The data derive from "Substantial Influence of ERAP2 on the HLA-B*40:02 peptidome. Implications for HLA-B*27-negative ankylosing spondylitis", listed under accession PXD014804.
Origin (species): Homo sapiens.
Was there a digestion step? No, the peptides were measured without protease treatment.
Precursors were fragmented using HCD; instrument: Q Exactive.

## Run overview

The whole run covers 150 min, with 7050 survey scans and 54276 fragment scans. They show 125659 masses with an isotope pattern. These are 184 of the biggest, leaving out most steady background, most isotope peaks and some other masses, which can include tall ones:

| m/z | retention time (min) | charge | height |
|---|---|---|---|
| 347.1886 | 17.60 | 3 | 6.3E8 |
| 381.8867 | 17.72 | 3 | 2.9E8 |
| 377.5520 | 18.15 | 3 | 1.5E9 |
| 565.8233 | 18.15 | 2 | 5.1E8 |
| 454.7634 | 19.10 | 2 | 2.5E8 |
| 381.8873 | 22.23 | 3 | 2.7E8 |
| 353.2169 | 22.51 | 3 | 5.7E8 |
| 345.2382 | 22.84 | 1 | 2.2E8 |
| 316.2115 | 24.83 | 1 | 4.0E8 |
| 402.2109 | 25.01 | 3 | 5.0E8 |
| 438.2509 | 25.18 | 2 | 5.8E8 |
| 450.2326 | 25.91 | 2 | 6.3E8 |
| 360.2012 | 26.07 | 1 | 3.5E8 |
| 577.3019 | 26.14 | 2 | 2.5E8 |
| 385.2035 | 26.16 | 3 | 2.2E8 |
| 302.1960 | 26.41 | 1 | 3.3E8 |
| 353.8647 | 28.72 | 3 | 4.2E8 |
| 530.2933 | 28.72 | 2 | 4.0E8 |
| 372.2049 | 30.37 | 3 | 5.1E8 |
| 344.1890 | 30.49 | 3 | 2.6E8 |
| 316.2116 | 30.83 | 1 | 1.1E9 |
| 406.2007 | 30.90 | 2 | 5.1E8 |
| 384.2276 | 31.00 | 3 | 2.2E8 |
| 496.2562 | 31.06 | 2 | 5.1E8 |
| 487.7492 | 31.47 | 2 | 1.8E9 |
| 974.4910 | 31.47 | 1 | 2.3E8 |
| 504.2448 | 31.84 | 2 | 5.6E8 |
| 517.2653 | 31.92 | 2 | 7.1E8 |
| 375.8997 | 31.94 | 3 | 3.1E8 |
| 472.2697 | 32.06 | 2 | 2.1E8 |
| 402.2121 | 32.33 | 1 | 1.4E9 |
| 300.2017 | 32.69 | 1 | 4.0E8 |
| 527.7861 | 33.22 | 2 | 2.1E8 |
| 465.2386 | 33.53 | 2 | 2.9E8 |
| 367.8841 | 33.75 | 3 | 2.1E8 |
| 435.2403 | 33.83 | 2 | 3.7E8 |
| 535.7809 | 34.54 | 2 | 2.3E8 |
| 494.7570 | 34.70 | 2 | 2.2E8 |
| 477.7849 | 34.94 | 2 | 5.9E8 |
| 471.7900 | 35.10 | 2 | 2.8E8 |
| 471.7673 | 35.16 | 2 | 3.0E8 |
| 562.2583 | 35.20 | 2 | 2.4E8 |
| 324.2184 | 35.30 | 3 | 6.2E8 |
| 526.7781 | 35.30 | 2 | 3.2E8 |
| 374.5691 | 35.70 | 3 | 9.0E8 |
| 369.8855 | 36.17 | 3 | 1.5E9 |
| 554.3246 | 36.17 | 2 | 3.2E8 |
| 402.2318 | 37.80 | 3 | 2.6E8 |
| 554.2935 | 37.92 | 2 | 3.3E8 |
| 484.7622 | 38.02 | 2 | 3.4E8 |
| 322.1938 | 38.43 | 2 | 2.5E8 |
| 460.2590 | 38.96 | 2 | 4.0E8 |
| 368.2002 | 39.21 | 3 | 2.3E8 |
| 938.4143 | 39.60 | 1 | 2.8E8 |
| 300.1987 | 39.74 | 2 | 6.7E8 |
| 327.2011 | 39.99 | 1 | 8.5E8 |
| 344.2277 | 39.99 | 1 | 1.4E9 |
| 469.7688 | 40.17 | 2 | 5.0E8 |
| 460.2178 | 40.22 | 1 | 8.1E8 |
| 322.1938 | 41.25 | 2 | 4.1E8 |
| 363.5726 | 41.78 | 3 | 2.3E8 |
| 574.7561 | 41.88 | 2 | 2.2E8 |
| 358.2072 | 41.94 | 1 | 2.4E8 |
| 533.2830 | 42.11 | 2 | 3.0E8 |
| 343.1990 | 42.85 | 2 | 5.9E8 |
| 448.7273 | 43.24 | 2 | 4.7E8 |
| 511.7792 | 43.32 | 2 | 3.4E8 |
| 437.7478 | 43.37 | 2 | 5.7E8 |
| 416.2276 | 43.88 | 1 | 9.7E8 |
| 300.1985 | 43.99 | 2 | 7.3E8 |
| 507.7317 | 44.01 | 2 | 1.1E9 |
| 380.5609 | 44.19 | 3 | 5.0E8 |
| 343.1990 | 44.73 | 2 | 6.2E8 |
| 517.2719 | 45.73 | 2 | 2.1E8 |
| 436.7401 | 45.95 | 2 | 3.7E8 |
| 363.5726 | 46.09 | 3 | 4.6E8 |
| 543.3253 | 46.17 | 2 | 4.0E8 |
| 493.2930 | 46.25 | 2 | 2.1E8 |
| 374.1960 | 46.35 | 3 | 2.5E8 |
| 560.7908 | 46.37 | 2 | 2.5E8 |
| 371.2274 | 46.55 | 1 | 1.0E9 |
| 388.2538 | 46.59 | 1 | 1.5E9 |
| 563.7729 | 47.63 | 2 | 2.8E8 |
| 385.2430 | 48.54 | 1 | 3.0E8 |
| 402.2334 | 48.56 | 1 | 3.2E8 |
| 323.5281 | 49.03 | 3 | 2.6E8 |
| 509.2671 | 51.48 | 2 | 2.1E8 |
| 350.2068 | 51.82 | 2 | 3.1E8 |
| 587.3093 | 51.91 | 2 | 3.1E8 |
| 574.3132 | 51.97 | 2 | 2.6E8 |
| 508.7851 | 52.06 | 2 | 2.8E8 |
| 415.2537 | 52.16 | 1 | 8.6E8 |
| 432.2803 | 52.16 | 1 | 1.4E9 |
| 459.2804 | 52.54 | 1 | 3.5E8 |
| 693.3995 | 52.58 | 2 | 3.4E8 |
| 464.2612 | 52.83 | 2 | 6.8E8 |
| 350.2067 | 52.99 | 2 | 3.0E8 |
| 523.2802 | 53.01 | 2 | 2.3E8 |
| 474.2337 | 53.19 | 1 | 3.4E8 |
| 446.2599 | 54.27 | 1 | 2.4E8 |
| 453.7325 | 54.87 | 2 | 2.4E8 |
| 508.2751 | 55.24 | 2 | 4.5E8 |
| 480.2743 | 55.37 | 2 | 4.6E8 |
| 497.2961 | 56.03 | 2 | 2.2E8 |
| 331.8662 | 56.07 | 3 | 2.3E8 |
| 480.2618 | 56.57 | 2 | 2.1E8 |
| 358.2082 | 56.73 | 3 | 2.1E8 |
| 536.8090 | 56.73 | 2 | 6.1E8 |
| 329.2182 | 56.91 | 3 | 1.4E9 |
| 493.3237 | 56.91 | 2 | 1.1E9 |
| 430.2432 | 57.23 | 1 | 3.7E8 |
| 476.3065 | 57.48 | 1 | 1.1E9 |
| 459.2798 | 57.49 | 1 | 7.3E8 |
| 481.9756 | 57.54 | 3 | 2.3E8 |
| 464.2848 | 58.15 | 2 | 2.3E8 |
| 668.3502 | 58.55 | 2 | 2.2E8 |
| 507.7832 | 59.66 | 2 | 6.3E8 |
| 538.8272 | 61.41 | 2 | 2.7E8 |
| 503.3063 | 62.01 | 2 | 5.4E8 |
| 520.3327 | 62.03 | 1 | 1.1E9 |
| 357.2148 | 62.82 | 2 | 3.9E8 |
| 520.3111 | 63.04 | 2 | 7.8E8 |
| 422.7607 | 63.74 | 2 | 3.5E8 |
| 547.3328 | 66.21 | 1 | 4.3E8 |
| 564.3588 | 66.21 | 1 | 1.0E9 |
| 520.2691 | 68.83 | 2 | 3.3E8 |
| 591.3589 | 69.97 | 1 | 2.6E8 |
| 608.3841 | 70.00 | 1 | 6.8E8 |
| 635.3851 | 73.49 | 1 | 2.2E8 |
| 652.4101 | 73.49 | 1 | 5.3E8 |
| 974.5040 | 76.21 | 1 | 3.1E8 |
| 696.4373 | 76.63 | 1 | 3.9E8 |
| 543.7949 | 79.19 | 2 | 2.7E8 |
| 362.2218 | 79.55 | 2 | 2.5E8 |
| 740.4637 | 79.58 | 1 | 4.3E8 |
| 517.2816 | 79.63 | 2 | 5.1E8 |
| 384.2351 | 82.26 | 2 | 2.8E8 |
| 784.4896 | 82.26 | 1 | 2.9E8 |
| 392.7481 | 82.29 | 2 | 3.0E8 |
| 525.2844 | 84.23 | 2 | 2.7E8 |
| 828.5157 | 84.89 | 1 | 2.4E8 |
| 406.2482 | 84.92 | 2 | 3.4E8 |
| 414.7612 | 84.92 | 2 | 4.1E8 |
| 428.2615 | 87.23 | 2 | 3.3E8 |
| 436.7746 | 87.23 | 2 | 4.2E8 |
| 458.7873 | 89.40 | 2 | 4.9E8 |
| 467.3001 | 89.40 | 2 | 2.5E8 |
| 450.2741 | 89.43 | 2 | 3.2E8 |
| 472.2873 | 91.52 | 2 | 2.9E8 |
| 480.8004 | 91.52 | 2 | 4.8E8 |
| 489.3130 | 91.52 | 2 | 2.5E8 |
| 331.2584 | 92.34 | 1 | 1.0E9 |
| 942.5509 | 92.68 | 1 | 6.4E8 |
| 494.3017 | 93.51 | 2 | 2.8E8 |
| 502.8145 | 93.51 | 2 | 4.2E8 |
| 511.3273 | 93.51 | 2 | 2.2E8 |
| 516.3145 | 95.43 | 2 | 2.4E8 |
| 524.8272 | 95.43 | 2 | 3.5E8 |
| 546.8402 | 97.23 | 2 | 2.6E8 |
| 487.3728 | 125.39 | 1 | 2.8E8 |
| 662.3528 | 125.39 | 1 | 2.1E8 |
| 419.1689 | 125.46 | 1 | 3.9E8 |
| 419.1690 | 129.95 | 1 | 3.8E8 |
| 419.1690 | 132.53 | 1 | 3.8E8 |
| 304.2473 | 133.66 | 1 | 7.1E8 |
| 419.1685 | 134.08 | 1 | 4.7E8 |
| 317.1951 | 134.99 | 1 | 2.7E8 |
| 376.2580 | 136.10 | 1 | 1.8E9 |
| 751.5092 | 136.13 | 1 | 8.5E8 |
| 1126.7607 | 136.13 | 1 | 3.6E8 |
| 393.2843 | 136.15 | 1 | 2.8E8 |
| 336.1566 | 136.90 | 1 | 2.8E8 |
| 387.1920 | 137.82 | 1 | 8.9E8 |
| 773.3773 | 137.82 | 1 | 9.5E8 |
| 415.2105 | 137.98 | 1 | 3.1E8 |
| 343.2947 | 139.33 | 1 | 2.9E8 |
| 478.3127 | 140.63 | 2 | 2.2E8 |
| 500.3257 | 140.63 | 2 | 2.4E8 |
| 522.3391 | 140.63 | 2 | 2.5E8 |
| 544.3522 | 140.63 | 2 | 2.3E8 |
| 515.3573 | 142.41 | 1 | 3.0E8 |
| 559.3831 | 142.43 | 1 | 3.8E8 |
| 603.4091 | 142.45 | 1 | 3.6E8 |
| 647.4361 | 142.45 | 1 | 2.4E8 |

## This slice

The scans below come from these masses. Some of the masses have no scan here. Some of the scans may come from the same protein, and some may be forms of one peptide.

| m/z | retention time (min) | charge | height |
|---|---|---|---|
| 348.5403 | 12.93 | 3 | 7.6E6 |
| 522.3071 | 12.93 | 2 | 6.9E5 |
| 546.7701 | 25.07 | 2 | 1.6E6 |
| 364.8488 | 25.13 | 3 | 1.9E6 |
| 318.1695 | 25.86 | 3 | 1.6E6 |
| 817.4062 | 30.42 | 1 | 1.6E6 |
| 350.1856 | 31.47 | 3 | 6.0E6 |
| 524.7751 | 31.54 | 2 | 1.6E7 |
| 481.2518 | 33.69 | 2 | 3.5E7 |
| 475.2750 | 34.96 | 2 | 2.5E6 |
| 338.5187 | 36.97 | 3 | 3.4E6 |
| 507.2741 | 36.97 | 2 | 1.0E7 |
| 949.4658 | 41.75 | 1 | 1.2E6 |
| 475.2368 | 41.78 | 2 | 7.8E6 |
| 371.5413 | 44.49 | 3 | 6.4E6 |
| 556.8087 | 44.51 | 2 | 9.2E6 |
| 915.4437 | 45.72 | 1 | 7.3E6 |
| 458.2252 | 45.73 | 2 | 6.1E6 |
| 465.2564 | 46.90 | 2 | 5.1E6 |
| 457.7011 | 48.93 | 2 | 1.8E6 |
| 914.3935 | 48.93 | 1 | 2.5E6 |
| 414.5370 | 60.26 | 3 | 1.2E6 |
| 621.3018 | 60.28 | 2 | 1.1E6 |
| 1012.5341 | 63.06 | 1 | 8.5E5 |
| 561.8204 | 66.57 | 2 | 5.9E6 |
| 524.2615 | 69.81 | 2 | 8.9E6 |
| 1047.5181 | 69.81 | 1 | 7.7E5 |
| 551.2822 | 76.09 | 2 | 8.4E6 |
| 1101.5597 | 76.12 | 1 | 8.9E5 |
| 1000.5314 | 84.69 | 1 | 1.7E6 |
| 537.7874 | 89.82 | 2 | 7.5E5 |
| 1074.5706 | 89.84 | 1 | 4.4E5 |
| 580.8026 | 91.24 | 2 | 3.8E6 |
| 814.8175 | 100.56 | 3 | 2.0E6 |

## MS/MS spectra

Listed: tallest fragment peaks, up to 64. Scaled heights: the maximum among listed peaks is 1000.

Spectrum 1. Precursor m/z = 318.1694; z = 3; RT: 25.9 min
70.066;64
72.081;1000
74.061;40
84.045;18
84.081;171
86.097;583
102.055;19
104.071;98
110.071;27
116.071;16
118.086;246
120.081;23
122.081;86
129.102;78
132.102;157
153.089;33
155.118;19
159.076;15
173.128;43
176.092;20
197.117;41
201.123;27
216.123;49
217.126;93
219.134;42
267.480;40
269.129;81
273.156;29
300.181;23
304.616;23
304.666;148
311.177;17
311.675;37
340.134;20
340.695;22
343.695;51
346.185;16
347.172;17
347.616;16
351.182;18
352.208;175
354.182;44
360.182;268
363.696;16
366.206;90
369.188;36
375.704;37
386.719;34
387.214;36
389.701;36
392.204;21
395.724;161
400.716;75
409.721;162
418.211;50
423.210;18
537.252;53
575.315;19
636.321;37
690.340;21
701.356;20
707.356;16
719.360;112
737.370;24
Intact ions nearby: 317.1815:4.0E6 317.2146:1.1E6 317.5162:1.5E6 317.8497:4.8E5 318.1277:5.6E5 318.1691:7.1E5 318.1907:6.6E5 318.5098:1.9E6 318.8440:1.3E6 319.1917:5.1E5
Candidates:
#1 GEHRGLGAGV - 90%
Assigned peaks:
ion	m/z
V immonium	72.081
E-H2O immonium	84.045
L/I immonium	86.097
E immonium	102.055
H immonium	110.071
y1	118.086
a2	159.076
b5++	269.129
b7++	354.182
b8++	389.701
b9++	418.211
internal EHR	423.210
b5	537.252
b7	707.356

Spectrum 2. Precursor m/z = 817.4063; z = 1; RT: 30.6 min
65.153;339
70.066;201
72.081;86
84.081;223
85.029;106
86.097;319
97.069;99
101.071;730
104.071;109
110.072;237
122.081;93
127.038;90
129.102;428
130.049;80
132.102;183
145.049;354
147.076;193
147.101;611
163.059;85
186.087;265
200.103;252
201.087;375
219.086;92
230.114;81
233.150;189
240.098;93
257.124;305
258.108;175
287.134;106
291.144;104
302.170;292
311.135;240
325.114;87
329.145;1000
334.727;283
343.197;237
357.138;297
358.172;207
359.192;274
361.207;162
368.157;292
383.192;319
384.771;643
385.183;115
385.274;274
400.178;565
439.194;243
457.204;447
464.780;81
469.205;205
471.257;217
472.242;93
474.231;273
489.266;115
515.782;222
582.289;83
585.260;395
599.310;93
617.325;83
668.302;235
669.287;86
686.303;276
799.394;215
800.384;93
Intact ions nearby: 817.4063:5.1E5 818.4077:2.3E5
Candidates:
#1 AEQAGQTL - 99%
Assigned peaks:
ion	m/z
L/I immonium	86.097
Q immonium	101.071
y1	132.102
b2	201.087
y2	233.150
internal QAG	257.124
internal GQT	287.134
b3	329.145
y3-H2O	343.197
internal AGQT	358.172
y3	361.207
internal QAGQ	385.183
b4	400.178
b5-H2O	439.194
b5	457.204
y5-H2O	471.257
y5-NH3	472.242
y5	489.266
b6	585.260
y6-H2O	599.310
y6	617.325
b7-H2O	668.302
b7-NH3	669.287
b7	686.303
parent-H2O	799.394
parent-NH3	800.384

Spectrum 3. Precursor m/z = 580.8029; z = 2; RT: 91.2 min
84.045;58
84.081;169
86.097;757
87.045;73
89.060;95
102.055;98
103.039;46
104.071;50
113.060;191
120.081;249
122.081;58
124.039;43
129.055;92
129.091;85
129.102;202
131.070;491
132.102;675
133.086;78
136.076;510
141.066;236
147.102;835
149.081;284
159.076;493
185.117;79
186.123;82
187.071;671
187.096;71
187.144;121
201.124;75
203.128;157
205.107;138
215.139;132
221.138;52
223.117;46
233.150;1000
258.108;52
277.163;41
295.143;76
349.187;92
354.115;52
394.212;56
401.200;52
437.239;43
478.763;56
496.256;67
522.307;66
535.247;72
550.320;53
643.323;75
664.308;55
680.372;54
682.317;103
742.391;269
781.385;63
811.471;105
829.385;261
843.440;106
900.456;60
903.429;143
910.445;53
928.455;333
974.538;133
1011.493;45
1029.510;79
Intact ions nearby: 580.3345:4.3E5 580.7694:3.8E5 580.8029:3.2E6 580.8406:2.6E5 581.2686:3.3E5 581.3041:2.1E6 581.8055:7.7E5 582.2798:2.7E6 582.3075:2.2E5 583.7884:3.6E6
Candidates:
#1 GEYGKFFVTL - 99%
Assigned peaks:
ion	m/z
E-H2O immonium	84.045
K-NH3 immonium	84.081
L/I immonium	86.097
E immonium	102.055
F immonium	120.081
y1	132.102
Y immonium	136.076
a2	159.076
internal GK	186.123
b2	187.071
internal VT	201.124
y2-H2O	215.139
y2	233.150
internal FF	295.143
internal YGK	349.187
internal FFV	394.212
y8-H2O++	478.763
internal YGKF	496.256
internal KFFV	522.307
b5	535.247
b6-H2O	664.308
b6	682.317
y7	811.471
b7	829.385
a8	900.456
b8-H2O	910.445
b8	928.455
y8	974.538
b9-H2O	1011.493
b9	1029.510

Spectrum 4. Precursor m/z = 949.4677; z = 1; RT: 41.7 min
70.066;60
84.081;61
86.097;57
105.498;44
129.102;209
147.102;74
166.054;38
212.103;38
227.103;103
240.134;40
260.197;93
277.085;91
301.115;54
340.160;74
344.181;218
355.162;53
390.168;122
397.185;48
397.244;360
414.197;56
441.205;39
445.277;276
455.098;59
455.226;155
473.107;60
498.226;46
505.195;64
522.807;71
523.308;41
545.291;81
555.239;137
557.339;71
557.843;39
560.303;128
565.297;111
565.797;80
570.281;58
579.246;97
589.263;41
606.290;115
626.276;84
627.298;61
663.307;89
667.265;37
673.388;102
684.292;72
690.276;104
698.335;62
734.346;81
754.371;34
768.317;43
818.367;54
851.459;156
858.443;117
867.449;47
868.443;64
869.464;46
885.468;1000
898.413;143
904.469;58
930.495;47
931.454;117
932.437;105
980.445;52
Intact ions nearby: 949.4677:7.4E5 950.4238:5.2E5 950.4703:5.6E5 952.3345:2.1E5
Candidates:
#1 M[Oxidation]EIDGQKL - 99%
Assigned peaks:
ion	m/z
K-NH3 immonium	84.081
L/I immonium	86.097
y2	260.197
b2	277.085
internal DGQ	301.115
b3	390.168
internal IDGQ	414.197
y4	445.277
b4	505.195
y5	560.303
b6-CH4SO	626.276
y6	673.388
b6	690.276
b7-CH4SO	754.371
b7	818.367
parent-CH4SO	885.468
parent-H2O	931.454
parent-NH3	932.437

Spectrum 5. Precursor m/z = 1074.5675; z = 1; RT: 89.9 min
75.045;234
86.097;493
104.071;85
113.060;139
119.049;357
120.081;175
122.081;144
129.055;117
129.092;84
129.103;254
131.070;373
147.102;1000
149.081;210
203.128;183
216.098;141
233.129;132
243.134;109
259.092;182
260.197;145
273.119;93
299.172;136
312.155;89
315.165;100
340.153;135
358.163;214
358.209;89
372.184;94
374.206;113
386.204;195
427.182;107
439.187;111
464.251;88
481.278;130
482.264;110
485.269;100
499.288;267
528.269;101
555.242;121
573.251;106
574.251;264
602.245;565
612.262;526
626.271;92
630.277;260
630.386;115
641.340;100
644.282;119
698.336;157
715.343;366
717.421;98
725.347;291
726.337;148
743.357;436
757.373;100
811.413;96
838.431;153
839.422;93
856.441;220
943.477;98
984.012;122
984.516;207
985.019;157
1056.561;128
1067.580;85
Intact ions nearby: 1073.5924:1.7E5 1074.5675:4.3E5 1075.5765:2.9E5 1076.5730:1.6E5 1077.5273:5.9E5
Candidates:
#1 EEVSQGLLSL - 99%
Assigned peaks:
ion	m/z
L/I immonium	86.097
b2	259.092
internal SQG	273.119
internal QGL	299.172
internal VSQ	315.165
b3	358.163
internal SQGL	386.204
b5-H2O	555.242
b5	573.251
b6-H2O	612.262
b6	630.277
y6	630.386
y7	717.421
b7-H2O	725.347
b7-NH3	726.337
b7	743.357
b8-H2O	838.431
b8-NH3	839.422
b8	856.441
b9	943.477
parent-H2O	1056.561

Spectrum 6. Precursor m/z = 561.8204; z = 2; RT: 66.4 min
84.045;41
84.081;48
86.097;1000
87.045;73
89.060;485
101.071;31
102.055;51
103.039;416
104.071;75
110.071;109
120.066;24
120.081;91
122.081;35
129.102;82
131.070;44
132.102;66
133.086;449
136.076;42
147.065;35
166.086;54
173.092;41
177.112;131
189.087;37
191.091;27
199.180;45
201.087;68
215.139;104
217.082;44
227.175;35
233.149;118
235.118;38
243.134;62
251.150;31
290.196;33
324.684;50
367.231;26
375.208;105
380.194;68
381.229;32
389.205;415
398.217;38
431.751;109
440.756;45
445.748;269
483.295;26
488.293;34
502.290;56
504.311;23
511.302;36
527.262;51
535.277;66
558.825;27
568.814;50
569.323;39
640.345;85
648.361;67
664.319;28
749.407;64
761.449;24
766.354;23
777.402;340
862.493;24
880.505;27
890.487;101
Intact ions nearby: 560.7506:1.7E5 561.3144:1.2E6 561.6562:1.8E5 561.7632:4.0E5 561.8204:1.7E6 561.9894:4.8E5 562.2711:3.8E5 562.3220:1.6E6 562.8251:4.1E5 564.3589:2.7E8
Candidates:
#1 IEHFIHIIT - 75%
#2 IEHFIHLIT - 25%
Leucine and isoleucine cannot be told apart here.
Assigned peaks for the leading candidate:
ion	m/z
E-H2O immonium	84.045
L/I immonium	86.097
y1-H2O	102.055
H immonium	110.071
y1	120.066
F immonium	120.081
internal II-CO	199.180
a2	215.139
internal II	227.175
y2	233.149
b2	243.134
internal IH	251.150
b3	380.194
b6++	389.205
internal HFI	398.217
y7-H2O++	431.751
y7++	440.756
b7++	445.748
y4	483.295
b8++	502.290
internal FIHI	511.302
b4	527.262
internal HFIH	535.277
b5	640.345
a6	749.407
b6	777.402
y7-H2O	862.493
y7	880.505
b7	890.487

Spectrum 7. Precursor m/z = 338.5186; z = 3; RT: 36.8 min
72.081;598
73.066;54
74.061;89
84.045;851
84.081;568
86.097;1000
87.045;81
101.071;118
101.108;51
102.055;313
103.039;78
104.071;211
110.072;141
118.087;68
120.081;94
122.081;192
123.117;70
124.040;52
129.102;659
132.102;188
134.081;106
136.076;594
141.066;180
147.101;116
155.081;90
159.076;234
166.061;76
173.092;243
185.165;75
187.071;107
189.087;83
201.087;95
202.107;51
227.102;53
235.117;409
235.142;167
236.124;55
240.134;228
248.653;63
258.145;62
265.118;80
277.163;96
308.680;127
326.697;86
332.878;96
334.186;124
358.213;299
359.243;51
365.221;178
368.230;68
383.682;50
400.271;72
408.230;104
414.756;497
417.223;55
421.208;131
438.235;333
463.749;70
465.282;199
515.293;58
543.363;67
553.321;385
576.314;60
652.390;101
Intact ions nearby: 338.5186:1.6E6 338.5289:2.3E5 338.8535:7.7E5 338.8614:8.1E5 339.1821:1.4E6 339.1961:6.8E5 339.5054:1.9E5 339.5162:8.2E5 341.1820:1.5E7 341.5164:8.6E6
Candidates:
#1 KEYQPHVI - 99%
Assigned peaks:
ion	m/z
V immonium	72.081
E-H2O immonium	84.045
K-NH3 immonium	84.081
L/I immonium	86.097
Q immonium	101.071
a1	101.108
E immonium	102.055
H immonium	110.072
y1	132.102
Y immonium	136.076
b2-H2O	240.134
b2	258.145
internal PHV	334.186
y3	368.230
b6-NH3++	383.682
b3	421.208
y4	465.282
y5-NH3	576.314

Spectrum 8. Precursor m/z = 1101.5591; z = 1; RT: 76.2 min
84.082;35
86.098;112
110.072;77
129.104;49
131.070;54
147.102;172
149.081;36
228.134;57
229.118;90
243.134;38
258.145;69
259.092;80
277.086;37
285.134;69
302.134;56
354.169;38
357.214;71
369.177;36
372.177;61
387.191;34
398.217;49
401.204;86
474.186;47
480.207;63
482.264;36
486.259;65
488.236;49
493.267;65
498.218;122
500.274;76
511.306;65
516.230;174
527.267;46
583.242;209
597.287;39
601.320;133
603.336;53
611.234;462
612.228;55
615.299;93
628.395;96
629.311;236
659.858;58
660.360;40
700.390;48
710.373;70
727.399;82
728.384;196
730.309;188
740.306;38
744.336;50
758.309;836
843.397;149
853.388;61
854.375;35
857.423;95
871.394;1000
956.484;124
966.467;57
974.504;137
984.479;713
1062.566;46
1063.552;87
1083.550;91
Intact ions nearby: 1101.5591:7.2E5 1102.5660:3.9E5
Candidates:
#1 SEQEHFLIV - 98%
Assigned peaks:
ion	m/z
L/I immonium	86.098
H immonium	110.072
internal HF	285.134
internal HFL	398.217
b4	474.186
internal HFLI	511.306
b6-H2O	740.306
b6	758.309
a7	843.397
b7-H2O	853.388
b7-NH3	854.375
b7	871.394
a8	956.484
b8-H2O	966.467
b8	984.479
parent-H2O	1083.550

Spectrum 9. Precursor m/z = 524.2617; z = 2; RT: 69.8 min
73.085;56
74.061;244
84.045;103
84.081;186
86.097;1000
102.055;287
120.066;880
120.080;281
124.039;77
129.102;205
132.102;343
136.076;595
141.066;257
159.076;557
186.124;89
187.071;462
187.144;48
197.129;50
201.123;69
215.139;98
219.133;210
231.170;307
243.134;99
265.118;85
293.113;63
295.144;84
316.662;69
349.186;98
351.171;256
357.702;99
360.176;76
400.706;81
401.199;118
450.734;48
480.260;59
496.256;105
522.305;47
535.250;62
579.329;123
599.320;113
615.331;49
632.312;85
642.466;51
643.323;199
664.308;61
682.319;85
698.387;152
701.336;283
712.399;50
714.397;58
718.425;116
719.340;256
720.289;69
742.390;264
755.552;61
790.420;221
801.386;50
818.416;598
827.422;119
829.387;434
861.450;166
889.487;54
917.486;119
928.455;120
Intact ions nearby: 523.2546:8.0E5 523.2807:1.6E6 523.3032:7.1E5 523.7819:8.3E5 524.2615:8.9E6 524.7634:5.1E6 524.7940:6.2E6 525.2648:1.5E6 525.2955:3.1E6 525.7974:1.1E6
Compared with scan 3, this peptide measures about 113.08 Da lighter. Recurring here: scan 3's b2, b5, b6, b7 and b8. Shifted by that mass: scan 3's y2 to 120.066 (y1 here), y7 to 698.387 (y6 here), y8 to 861.450 (y7 here).
Candidates:
#1 GEYGKFFVT - 99%
Assigned peaks:
ion	m/z
T immonium	74.061
E-H2O immonium	84.045
K-NH3 immonium	84.081
y1-H2O	102.055
y1	120.066
F immonium	120.080
Y immonium	136.076
a2	159.076
b2	187.071
y2-H2O	201.123
y2	219.133
internal YGK	349.186
internal GKFF	480.260
internal YGKF	496.256
internal KFFV	522.305
b5	535.250
b6-H2O	664.308
b6	682.319
y6	698.387
b7	829.387
y7	861.450
b8	928.455

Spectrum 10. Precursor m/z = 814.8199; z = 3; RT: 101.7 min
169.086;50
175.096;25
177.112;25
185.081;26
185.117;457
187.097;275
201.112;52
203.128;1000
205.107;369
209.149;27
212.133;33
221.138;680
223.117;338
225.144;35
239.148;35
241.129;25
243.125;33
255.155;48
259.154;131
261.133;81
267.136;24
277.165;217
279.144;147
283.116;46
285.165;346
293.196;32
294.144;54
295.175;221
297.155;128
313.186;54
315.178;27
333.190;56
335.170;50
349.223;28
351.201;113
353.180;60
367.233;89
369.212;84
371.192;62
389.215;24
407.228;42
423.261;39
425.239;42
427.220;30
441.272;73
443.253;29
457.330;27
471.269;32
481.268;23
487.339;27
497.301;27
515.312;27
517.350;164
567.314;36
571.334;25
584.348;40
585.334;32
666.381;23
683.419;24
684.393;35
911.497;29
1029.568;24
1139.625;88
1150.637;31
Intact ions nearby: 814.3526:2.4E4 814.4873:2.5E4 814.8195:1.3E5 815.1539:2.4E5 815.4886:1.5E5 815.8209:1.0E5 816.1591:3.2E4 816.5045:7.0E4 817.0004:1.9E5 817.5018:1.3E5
Candidates: no confident match

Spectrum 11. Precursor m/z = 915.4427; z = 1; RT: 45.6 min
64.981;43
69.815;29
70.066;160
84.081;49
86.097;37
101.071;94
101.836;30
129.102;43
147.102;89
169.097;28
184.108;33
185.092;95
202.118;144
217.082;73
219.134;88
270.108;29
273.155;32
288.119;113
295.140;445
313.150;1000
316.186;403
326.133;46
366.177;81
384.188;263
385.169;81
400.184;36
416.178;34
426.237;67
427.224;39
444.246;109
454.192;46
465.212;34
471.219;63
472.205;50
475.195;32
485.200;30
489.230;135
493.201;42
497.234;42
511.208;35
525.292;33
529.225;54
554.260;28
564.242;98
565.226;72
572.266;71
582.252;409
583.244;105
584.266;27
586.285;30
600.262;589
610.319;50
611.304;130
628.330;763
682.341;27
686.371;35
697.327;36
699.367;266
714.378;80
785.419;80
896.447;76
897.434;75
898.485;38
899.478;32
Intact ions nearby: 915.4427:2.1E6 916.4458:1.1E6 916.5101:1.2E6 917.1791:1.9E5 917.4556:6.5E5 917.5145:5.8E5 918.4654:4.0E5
Candidates:
#1 SEAPSQPSL - 99%
Assigned peaks:
ion	m/z
P immonium	70.066
L/I immonium	86.097
Q immonium	101.071
internal AP	169.097
internal PS	185.092
b2	217.082
y2	219.134
b3	288.119
internal PSQ-H2O	295.140
internal PSQ	313.150
y3	316.186
internal APSQ	384.188
b4	385.169
internal SQPS	400.184
y4-H2O	426.237
y4	444.246
b5-H2O	454.192
b5	472.205
internal PSQPS	497.234
a6	572.266
b6-H2O	582.252
b6	600.262
y6-H2O	610.319
y6-NH3	611.304
y6	628.330
y7-NH3	682.341
y7	699.367
parent-H2O	897.434

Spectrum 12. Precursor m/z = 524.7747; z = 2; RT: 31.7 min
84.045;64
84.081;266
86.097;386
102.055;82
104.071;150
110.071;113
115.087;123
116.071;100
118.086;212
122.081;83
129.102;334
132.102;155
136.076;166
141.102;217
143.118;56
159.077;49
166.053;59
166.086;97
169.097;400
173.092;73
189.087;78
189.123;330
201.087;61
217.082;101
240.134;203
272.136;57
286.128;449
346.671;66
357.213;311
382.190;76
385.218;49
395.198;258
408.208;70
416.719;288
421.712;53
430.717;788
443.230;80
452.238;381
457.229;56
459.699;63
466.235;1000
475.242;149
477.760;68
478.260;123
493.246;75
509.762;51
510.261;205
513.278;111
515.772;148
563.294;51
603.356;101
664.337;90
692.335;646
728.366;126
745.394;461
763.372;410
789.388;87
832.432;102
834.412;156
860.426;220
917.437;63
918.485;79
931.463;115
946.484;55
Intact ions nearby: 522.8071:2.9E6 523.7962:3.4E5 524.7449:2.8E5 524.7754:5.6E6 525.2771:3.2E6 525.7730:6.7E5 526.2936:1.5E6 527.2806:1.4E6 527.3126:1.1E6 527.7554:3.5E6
Candidates:
#1 RDKYEPAAV - 99%
Assigned peaks:
ion	m/z
E-H2O immonium	84.045
K-NH3 immonium	84.081
E immonium	102.055
y1	118.086
Y immonium	136.076
y2	189.123
internal PAA	240.134
b2	272.136
b5++	346.671
y4	357.213
b6++	395.198
b7-H2O++	421.712
b7++	430.717
b8-H2O++	457.229
b8++	466.235
parent-H2O++	515.772
b4	563.294
a5	664.337
b5	692.335
b6	789.388
a7	832.432
b7	860.426
b8	931.463

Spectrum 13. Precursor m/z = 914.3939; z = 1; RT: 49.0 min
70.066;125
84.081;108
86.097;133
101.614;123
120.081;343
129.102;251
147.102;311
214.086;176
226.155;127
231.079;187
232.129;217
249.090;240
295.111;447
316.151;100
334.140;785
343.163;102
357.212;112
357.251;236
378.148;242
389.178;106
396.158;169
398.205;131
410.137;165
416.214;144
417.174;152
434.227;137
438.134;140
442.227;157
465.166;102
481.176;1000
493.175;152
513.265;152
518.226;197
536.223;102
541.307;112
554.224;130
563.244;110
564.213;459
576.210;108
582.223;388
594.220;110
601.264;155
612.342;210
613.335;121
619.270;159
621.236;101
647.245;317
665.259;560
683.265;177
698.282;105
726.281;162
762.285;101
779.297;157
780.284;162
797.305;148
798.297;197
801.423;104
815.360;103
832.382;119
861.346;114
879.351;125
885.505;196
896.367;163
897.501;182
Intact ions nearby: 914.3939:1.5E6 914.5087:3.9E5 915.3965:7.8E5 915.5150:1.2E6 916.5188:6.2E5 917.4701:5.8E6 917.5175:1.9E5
Candidates:
#1 ADFM[Oxidation]TTNV - 99%
Assigned peaks:
ion	m/z
F immonium	120.081
y2	232.129
b3	334.140
internal FM[Oxidation]T-H2O	378.148
internal FM[Oxidation]T	396.158
internal DFM[Oxidation]	410.137
y4-H2O	416.214
b4-CH4SO	417.174
y4	434.227
b4	481.176
b5-CH4SO	518.226
a5	554.224
y5-H2O	563.244
b5-H2O	564.213
b5	582.223
b6-CH4SO	619.270
b6-H2O	665.259
b6	683.265
b7-H2O	779.297
b7-NH3	780.284

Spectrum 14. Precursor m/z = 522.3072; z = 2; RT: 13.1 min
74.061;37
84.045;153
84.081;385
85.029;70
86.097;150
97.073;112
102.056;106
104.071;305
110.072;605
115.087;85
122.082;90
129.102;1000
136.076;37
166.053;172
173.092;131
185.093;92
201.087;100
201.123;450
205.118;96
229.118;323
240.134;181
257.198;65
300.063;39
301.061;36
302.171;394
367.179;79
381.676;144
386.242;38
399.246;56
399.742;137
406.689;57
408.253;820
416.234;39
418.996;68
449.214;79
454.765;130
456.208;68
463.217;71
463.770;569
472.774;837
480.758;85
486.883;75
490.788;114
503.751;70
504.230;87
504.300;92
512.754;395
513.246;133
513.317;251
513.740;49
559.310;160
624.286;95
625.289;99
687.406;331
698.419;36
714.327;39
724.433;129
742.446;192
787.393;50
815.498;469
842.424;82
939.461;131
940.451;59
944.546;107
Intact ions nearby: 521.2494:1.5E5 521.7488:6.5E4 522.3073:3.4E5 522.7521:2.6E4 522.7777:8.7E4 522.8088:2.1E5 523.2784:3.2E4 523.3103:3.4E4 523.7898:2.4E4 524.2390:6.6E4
Candidates:
#1 VEKKKEPSV - 99%
Assigned peaks:
ion	m/z
E-H2O immonium	84.045
K-NH3 immonium	84.081
E immonium	102.056
internal PS	185.093
a2	201.123
y2	205.118
b2	229.118
internal KK	257.198
y3	302.171
internal EKK	386.242
y7-H2O++	399.246
y7-NH3++	399.742
y7++	408.253
b8-H2O++	454.765
b8++	463.770
y8++	472.774
y5	559.310
y6	687.406
b6-H2O	724.433
b6	742.446
y7	815.498
y8	944.546

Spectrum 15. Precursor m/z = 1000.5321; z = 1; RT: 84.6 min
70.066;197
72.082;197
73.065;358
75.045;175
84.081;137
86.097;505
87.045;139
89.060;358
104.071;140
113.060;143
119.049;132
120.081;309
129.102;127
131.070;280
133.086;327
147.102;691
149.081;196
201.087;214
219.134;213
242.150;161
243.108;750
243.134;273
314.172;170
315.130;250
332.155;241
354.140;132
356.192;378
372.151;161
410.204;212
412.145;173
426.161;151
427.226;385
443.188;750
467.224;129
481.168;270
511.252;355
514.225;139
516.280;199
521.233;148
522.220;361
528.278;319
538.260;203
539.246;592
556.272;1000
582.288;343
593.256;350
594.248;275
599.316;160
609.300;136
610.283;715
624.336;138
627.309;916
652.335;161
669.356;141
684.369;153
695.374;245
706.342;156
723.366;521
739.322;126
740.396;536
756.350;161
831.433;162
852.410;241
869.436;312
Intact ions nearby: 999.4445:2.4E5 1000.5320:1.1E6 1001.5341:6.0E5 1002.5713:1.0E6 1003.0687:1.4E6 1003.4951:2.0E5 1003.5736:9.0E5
Candidates:
#1 AENQLALEL - 99%
Assigned peaks:
ion	m/z
L/I immonium	86.097
b2	201.087
y2-H2O	243.134
internal ALE	314.172
b3	315.130
internal ENQ-H2O	354.140
internal NQL	356.192
internal ENQ	372.151
b4-NH3	426.161
b4	443.188
a5	528.278
b5-H2O	538.260
b5-NH3	539.246
b5	556.272
a6	599.316
b6-H2O	609.300
b6-NH3	610.283
b6	627.309
b7-NH3	723.366
b7	740.396
b8-NH3	852.410
b8	869.436

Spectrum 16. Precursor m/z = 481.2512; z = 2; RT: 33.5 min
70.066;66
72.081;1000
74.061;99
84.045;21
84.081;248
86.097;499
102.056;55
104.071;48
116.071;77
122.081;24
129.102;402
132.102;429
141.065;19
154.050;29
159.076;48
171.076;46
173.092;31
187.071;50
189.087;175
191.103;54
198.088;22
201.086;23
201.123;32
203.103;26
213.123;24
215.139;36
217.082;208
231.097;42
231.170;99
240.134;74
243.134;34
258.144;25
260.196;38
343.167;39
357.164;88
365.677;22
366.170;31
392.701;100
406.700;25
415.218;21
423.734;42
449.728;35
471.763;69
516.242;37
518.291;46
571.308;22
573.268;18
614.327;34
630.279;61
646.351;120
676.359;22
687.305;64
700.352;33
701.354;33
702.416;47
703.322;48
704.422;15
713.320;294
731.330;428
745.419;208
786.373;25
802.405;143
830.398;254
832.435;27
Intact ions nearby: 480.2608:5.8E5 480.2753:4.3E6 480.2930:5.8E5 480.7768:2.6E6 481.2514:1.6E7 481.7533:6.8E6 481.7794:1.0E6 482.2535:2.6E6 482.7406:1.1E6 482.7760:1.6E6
Candidates:
#1 SEREASAVL - 65%
#2 RETEGGTVL - 10%
More than one peptide fits the precursor and some of the fragments.
Assigned peaks for the leading candidate:
ion	m/z
V immonium	72.081
E-H2O immonium	84.045
L/I immonium	86.097
E immonium	102.056
y1	132.102
internal AS-H2O	141.065
internal AS	159.076
internal EA-CO	173.092
a2	189.087
internal EA	201.086
b2	217.082
y2	231.170
internal SAV-H2O	240.134
internal SAV	258.144
b7-H2O++	357.164
b7++	366.170
b8-H2O++	406.700
y6-H2O	571.308
b5	573.268
b7-H2O	713.320
b7	731.330
y7	745.419
a8	802.405
b8	830.398

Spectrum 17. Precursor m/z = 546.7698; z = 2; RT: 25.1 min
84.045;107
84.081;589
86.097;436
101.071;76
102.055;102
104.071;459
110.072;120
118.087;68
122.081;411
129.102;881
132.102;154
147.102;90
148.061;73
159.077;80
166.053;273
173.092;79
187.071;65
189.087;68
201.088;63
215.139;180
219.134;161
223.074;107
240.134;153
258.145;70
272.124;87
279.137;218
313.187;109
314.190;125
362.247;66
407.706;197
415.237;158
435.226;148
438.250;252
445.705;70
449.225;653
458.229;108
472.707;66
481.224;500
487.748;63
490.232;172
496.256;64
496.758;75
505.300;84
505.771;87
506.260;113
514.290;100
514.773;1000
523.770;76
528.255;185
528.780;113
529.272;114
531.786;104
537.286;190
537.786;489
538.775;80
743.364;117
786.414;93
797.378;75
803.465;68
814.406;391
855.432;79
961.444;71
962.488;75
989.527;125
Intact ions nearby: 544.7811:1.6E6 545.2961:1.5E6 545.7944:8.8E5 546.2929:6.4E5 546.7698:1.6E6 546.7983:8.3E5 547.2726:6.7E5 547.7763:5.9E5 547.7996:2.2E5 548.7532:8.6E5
Candidates:
#1 KEREEAAM[Oxidation]L - 95%
Assigned peaks:
ion	m/z
E-H2O immonium	84.045
K-NH3 immonium	84.081
L/I immonium	86.097
E immonium	102.055
y1	132.102
y2-CH4SO	215.139
b2-H2O	240.134
b2	258.145
internal EAA	272.124
y2	279.137
b7++	407.706
b8-NH3++	472.707
b8++	481.224
parent-CH4SO++	514.773
b6	743.364
a7	786.414
b7-NH3	797.378
b7	814.406
b8	961.444

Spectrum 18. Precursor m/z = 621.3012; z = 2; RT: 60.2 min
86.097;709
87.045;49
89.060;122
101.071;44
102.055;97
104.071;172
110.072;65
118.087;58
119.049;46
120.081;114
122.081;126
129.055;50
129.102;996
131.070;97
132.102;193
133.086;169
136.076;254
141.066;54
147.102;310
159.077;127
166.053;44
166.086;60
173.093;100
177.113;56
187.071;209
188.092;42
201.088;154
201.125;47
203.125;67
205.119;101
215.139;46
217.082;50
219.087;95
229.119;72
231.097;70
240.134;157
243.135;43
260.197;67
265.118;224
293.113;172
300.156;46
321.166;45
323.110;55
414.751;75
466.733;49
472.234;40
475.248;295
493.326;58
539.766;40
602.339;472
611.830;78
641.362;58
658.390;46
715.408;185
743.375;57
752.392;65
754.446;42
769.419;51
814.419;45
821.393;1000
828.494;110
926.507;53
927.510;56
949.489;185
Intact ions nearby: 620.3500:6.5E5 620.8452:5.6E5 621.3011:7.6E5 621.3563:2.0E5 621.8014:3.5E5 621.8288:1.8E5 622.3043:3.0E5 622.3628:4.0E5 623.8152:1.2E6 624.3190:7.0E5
Candidates:
#1 YEKPERWSF - 99%
Assigned peaks:
ion	m/z
E immonium	102.055
F immonium	120.081
Y immonium	136.076
y1	166.086
a2	265.118
b2	293.113
y7-NH3++	466.733
y7++	475.248
y8++	539.766
y6	821.393
y7	949.489

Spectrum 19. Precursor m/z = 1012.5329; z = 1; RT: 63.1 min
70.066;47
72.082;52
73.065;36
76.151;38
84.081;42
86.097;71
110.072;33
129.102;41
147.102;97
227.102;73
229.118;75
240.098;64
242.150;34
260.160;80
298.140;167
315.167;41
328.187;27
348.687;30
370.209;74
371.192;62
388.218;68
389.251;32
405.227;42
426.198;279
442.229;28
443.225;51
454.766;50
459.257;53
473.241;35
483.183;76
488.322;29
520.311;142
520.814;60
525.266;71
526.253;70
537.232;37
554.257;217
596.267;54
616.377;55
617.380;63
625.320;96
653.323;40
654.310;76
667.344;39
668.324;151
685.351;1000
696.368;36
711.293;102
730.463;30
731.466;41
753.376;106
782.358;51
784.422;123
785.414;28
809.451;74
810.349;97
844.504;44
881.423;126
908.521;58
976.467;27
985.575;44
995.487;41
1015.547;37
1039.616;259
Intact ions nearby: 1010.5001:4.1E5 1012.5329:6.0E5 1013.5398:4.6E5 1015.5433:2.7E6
Candidates:
#1 VEVPEAQQL - 99%
Assigned peaks:
ion	m/z
P immonium	70.066
V immonium	72.082
L/I immonium	86.097
internal PE	227.102
b2	229.118
y2-H2O	242.150
y2	260.160
internal PEA	298.140
b3	328.187
y3-H2O	370.209
y3	388.218
internal PEAQ	426.198
y4-NH3	442.229
y4	459.257
internal PEAQQ	554.257
b6	625.320
y6-H2O	667.344
y6-NH3	668.324
y6	685.351
b7	753.376
y7	784.422

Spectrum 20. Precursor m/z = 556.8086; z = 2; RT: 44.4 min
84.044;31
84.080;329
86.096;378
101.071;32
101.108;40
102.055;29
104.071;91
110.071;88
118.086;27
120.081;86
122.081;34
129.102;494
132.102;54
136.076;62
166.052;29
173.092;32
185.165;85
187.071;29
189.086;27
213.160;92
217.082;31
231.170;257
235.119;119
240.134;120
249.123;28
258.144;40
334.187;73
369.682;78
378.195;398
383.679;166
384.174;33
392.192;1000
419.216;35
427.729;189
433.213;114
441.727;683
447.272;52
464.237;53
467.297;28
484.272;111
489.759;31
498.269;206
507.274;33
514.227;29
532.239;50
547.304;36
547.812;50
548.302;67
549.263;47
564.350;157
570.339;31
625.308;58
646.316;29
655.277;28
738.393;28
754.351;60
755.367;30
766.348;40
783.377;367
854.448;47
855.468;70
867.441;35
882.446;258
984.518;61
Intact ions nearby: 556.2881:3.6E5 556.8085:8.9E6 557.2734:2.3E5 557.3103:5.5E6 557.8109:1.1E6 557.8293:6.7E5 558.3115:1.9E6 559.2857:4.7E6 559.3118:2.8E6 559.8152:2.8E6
Relative to scan 7, the neutral mass is about 99.07 Da heavier. Recurring here: that scan's b2. Shifted by that mass: scan 7's y1 to 231.170 (y2 here), y3 to 467.297 (y4 here), y4 to 564.350 (y5 here).
Candidates:
#1 KEYQPHVIV - 99%
Assigned peaks:
ion	m/z
E-H2O immonium	84.044
K-NH3 immonium	84.080
L/I immonium	86.096
Q immonium	101.071
a1	101.108
E immonium	102.055
H immonium	110.071
y1	118.086
Y immonium	136.076
y2-H2O	213.160
y2	231.170
internal PH	235.119
b2-H2O	240.134
b2	258.144
internal PHV	334.187
b6-NH3++	383.679
b6++	392.192
b7-NH3++	433.213
b7++	441.727
internal PHVI	447.272
y4	467.297
b8-NH3++	489.759
b8++	498.269
b4-NH3	532.239
b4	549.263
y5	564.350
b5	646.316
b6-NH3	766.348
b6	783.377
a7	854.448
y7	855.468
b7	882.446
y8	984.518

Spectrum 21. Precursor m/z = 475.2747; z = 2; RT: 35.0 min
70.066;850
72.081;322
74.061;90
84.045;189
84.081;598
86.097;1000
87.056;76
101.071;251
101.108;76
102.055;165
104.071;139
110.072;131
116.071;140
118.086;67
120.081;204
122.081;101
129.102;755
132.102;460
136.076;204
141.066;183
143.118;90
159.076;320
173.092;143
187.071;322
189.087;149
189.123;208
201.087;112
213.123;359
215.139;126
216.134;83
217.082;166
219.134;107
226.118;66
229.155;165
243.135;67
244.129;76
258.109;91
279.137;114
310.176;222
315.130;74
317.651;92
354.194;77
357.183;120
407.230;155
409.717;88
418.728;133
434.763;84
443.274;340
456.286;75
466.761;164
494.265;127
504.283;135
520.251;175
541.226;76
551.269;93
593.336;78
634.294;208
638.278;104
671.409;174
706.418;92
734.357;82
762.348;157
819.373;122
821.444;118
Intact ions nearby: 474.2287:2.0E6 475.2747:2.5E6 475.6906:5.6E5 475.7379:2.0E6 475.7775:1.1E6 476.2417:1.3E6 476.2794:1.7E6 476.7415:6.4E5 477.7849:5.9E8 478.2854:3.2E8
Candidates:
#1 KDLVSKM[Oxidation]L - 99%
Assigned peaks:
ion	m/z
V immonium	72.081
K-NH3 immonium	84.081
L/I immonium	86.097
a1	101.108
y1	132.102
y2-CH4SO	215.139
a2	216.134
b2-H2O	226.118
b2	244.129
y2	279.137
y3	407.230
parent-CH4SO++	443.274
b4	456.286
parent-NH3++	466.761
y4	494.265
y5	593.336
b6	671.409
y6	706.418
y7	821.444

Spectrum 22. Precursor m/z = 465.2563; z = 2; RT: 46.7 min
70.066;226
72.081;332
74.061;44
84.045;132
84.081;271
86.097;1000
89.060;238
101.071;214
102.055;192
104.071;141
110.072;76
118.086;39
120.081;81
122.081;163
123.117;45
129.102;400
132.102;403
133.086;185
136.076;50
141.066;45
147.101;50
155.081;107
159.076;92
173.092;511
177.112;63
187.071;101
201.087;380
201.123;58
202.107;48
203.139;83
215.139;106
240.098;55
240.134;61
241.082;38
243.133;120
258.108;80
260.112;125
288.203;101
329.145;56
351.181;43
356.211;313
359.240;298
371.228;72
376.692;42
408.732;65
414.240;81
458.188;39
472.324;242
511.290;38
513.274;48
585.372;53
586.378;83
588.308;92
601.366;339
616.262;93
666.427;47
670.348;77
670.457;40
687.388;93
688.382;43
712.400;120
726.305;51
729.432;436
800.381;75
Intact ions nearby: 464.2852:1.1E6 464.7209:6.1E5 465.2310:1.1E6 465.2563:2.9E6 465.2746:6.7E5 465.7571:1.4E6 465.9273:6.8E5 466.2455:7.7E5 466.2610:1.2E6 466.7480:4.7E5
Candidates:
#1 AEQEIARL - 95%
Assigned peaks:
ion	m/z
E-H2O immonium	84.045
L/I immonium	86.097
Q immonium	101.071
E immonium	102.055
y1	132.102
a2	173.092
b2	201.087
internal EI-CO	215.139
internal EQ-H2O	240.098
internal EI	243.133
internal EQ	258.108
y2	288.203
b3	329.145
y6-H2O++	356.211
y3	359.240
b4	458.188
y4	472.324
y5	601.366
y6-NH3	712.400
y6	729.432

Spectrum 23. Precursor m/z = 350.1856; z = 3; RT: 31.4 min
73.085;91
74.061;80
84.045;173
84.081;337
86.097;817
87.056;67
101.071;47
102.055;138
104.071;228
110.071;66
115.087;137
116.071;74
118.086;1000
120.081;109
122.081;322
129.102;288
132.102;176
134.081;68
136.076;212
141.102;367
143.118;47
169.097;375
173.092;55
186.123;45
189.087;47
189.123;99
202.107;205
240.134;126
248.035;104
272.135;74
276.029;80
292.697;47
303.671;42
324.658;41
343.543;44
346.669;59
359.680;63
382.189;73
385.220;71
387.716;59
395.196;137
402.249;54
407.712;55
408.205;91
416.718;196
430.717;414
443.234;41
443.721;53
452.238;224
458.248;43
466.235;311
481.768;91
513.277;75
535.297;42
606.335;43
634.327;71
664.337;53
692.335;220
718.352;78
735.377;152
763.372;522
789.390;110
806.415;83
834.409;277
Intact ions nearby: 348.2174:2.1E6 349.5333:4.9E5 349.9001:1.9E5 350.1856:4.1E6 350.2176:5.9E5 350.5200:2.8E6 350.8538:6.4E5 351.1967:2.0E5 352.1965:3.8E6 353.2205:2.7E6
The same neutral mass as scan 12, at another charge and at about the same time. The peaks in common include that scan's b5, b5++, b6, b6++, b7++, b8++, y1 and y2.
Candidates:
#1 RDKYEPAAV - 99%
Assigned peaks:
ion	m/z
E-H2O immonium	84.045
K-NH3 immonium	84.081
E immonium	102.055
y1	118.086
Y immonium	136.076
y2	189.123
internal PAA	240.134
b2	272.135
b5++	346.669
b6++	395.196
b7++	430.717
b8++	466.235
a5	664.337
b5	692.335
b6	789.390

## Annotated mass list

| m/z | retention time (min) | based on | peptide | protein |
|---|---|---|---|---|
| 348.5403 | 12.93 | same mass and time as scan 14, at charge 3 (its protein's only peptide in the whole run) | VEKKKEPSV | HDGFL2 (rests on one peptide) |
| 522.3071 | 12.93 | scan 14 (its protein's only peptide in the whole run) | VEKKKEPSV | HDGFL2 (rests on one peptide) |
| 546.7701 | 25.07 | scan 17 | KEREEAAM[Oxidation]L | IGHMBP2 |
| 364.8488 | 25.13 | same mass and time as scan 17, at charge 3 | KEREEAAM[Oxidation]L | IGHMBP2 |
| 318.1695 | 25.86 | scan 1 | GEHRGLGAGV | ARAP1 |
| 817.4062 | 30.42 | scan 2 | AEQAGQTL | ARAP1 |
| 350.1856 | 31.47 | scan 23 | RDKYEPAAV | ATP1A1 |
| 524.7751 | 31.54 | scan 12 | RDKYEPAAV | ATP1A1 |
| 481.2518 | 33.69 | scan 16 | SEREASAVL (uncertain) | RPS6KA3, if the peptide is right |
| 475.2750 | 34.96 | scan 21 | KDLVSKM[Oxidation]L | RPS6KA3 (or a close relative) |
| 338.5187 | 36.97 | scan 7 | KEYQPHVI | ADD1 |
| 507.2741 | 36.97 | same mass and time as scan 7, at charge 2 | KEYQPHVI | ADD1 |
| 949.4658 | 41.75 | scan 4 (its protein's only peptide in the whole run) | M[Oxidation]EIDGQKL | SMARCB1 (rests on one peptide) |
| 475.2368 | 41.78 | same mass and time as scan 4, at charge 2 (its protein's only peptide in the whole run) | M[Oxidation]EIDGQKL | SMARCB1 (rests on one peptide) |
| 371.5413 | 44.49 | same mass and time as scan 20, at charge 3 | KEYQPHVIV | ADD1 |
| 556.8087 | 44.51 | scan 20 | KEYQPHVIV | ADD1 |
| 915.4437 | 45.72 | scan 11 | SEAPSQPSL | IGHMBP2 |
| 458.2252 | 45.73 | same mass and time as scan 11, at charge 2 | SEAPSQPSL | IGHMBP2 |
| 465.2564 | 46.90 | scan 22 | AEQEIARL | CREB3 |
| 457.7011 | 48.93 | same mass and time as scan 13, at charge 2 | ADFM[Oxidation]TTNV | ADD1 |
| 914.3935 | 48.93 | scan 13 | ADFM[Oxidation]TTNV | ADD1 |
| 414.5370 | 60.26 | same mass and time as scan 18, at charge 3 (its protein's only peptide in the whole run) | YEKPERWSF | DCK (rests on one peptide) |
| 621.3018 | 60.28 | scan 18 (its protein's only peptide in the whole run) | YEKPERWSF | DCK (rests on one peptide) |
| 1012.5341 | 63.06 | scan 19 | VEVPEAQQL | KDM5C |
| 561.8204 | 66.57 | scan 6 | IEHFIHIIT (I or L uncertain) | ATP1A1 (or a close relative) |
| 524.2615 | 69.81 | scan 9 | GEYGKFFVT | ARHGAP17 |
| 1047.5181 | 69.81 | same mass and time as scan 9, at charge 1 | GEYGKFFVT | ARHGAP17 |
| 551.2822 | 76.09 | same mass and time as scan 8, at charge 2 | SEQEHFLIV | ADD1 |
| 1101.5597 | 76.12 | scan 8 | SEQEHFLIV | ADD1 |
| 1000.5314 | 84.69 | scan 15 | AENQLALEL | ARHGAP17 |
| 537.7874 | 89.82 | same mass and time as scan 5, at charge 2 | EEVSQGLLSL | SPC24 |
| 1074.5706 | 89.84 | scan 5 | EEVSQGLLSL | SPC24 |
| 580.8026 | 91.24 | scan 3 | GEYGKFFVTL | ARHGAP17 |
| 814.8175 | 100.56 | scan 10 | unknown | - |

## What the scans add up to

- Scans 1 and 2: 2 peptides of Arf-GAP with Rho-GAP domain, ANK repeat and PH domain-containing protein 1 (ARAP1, Q96P48). These scans cover residues 575-584 and 704-711 of its 1450 residues.
- Scans 3, 9 and 15: 3 peptides of Rho GTPase-activating protein 17 (ARHGAP17, Q68EM7). These scans cover residues 100-108 and 206-215 of its 881 residues.
- Scans 6, 12 and 23: 2 peptides of Sodium/potassium-transporting ATPase subunit alpha-1 (ATP1A1, P05023). These scans cover residues 7-15 and 288-296 of its 1023 residues. 1 of the peptides could also come from a close relative.
- Scans 7, 8, 13 and 20: 4 peptides of Alpha-adducin (ADD1, P35611). These scans cover residues 95-102, 175-183 and 548-556 of its 737 residues.
- Scans 11 and 17: 2 peptides of DNA-binding protein SMUBP-2 (IGHMBP2, P38935). These scans cover residues 331-339 and 704-712 of its 993 residues.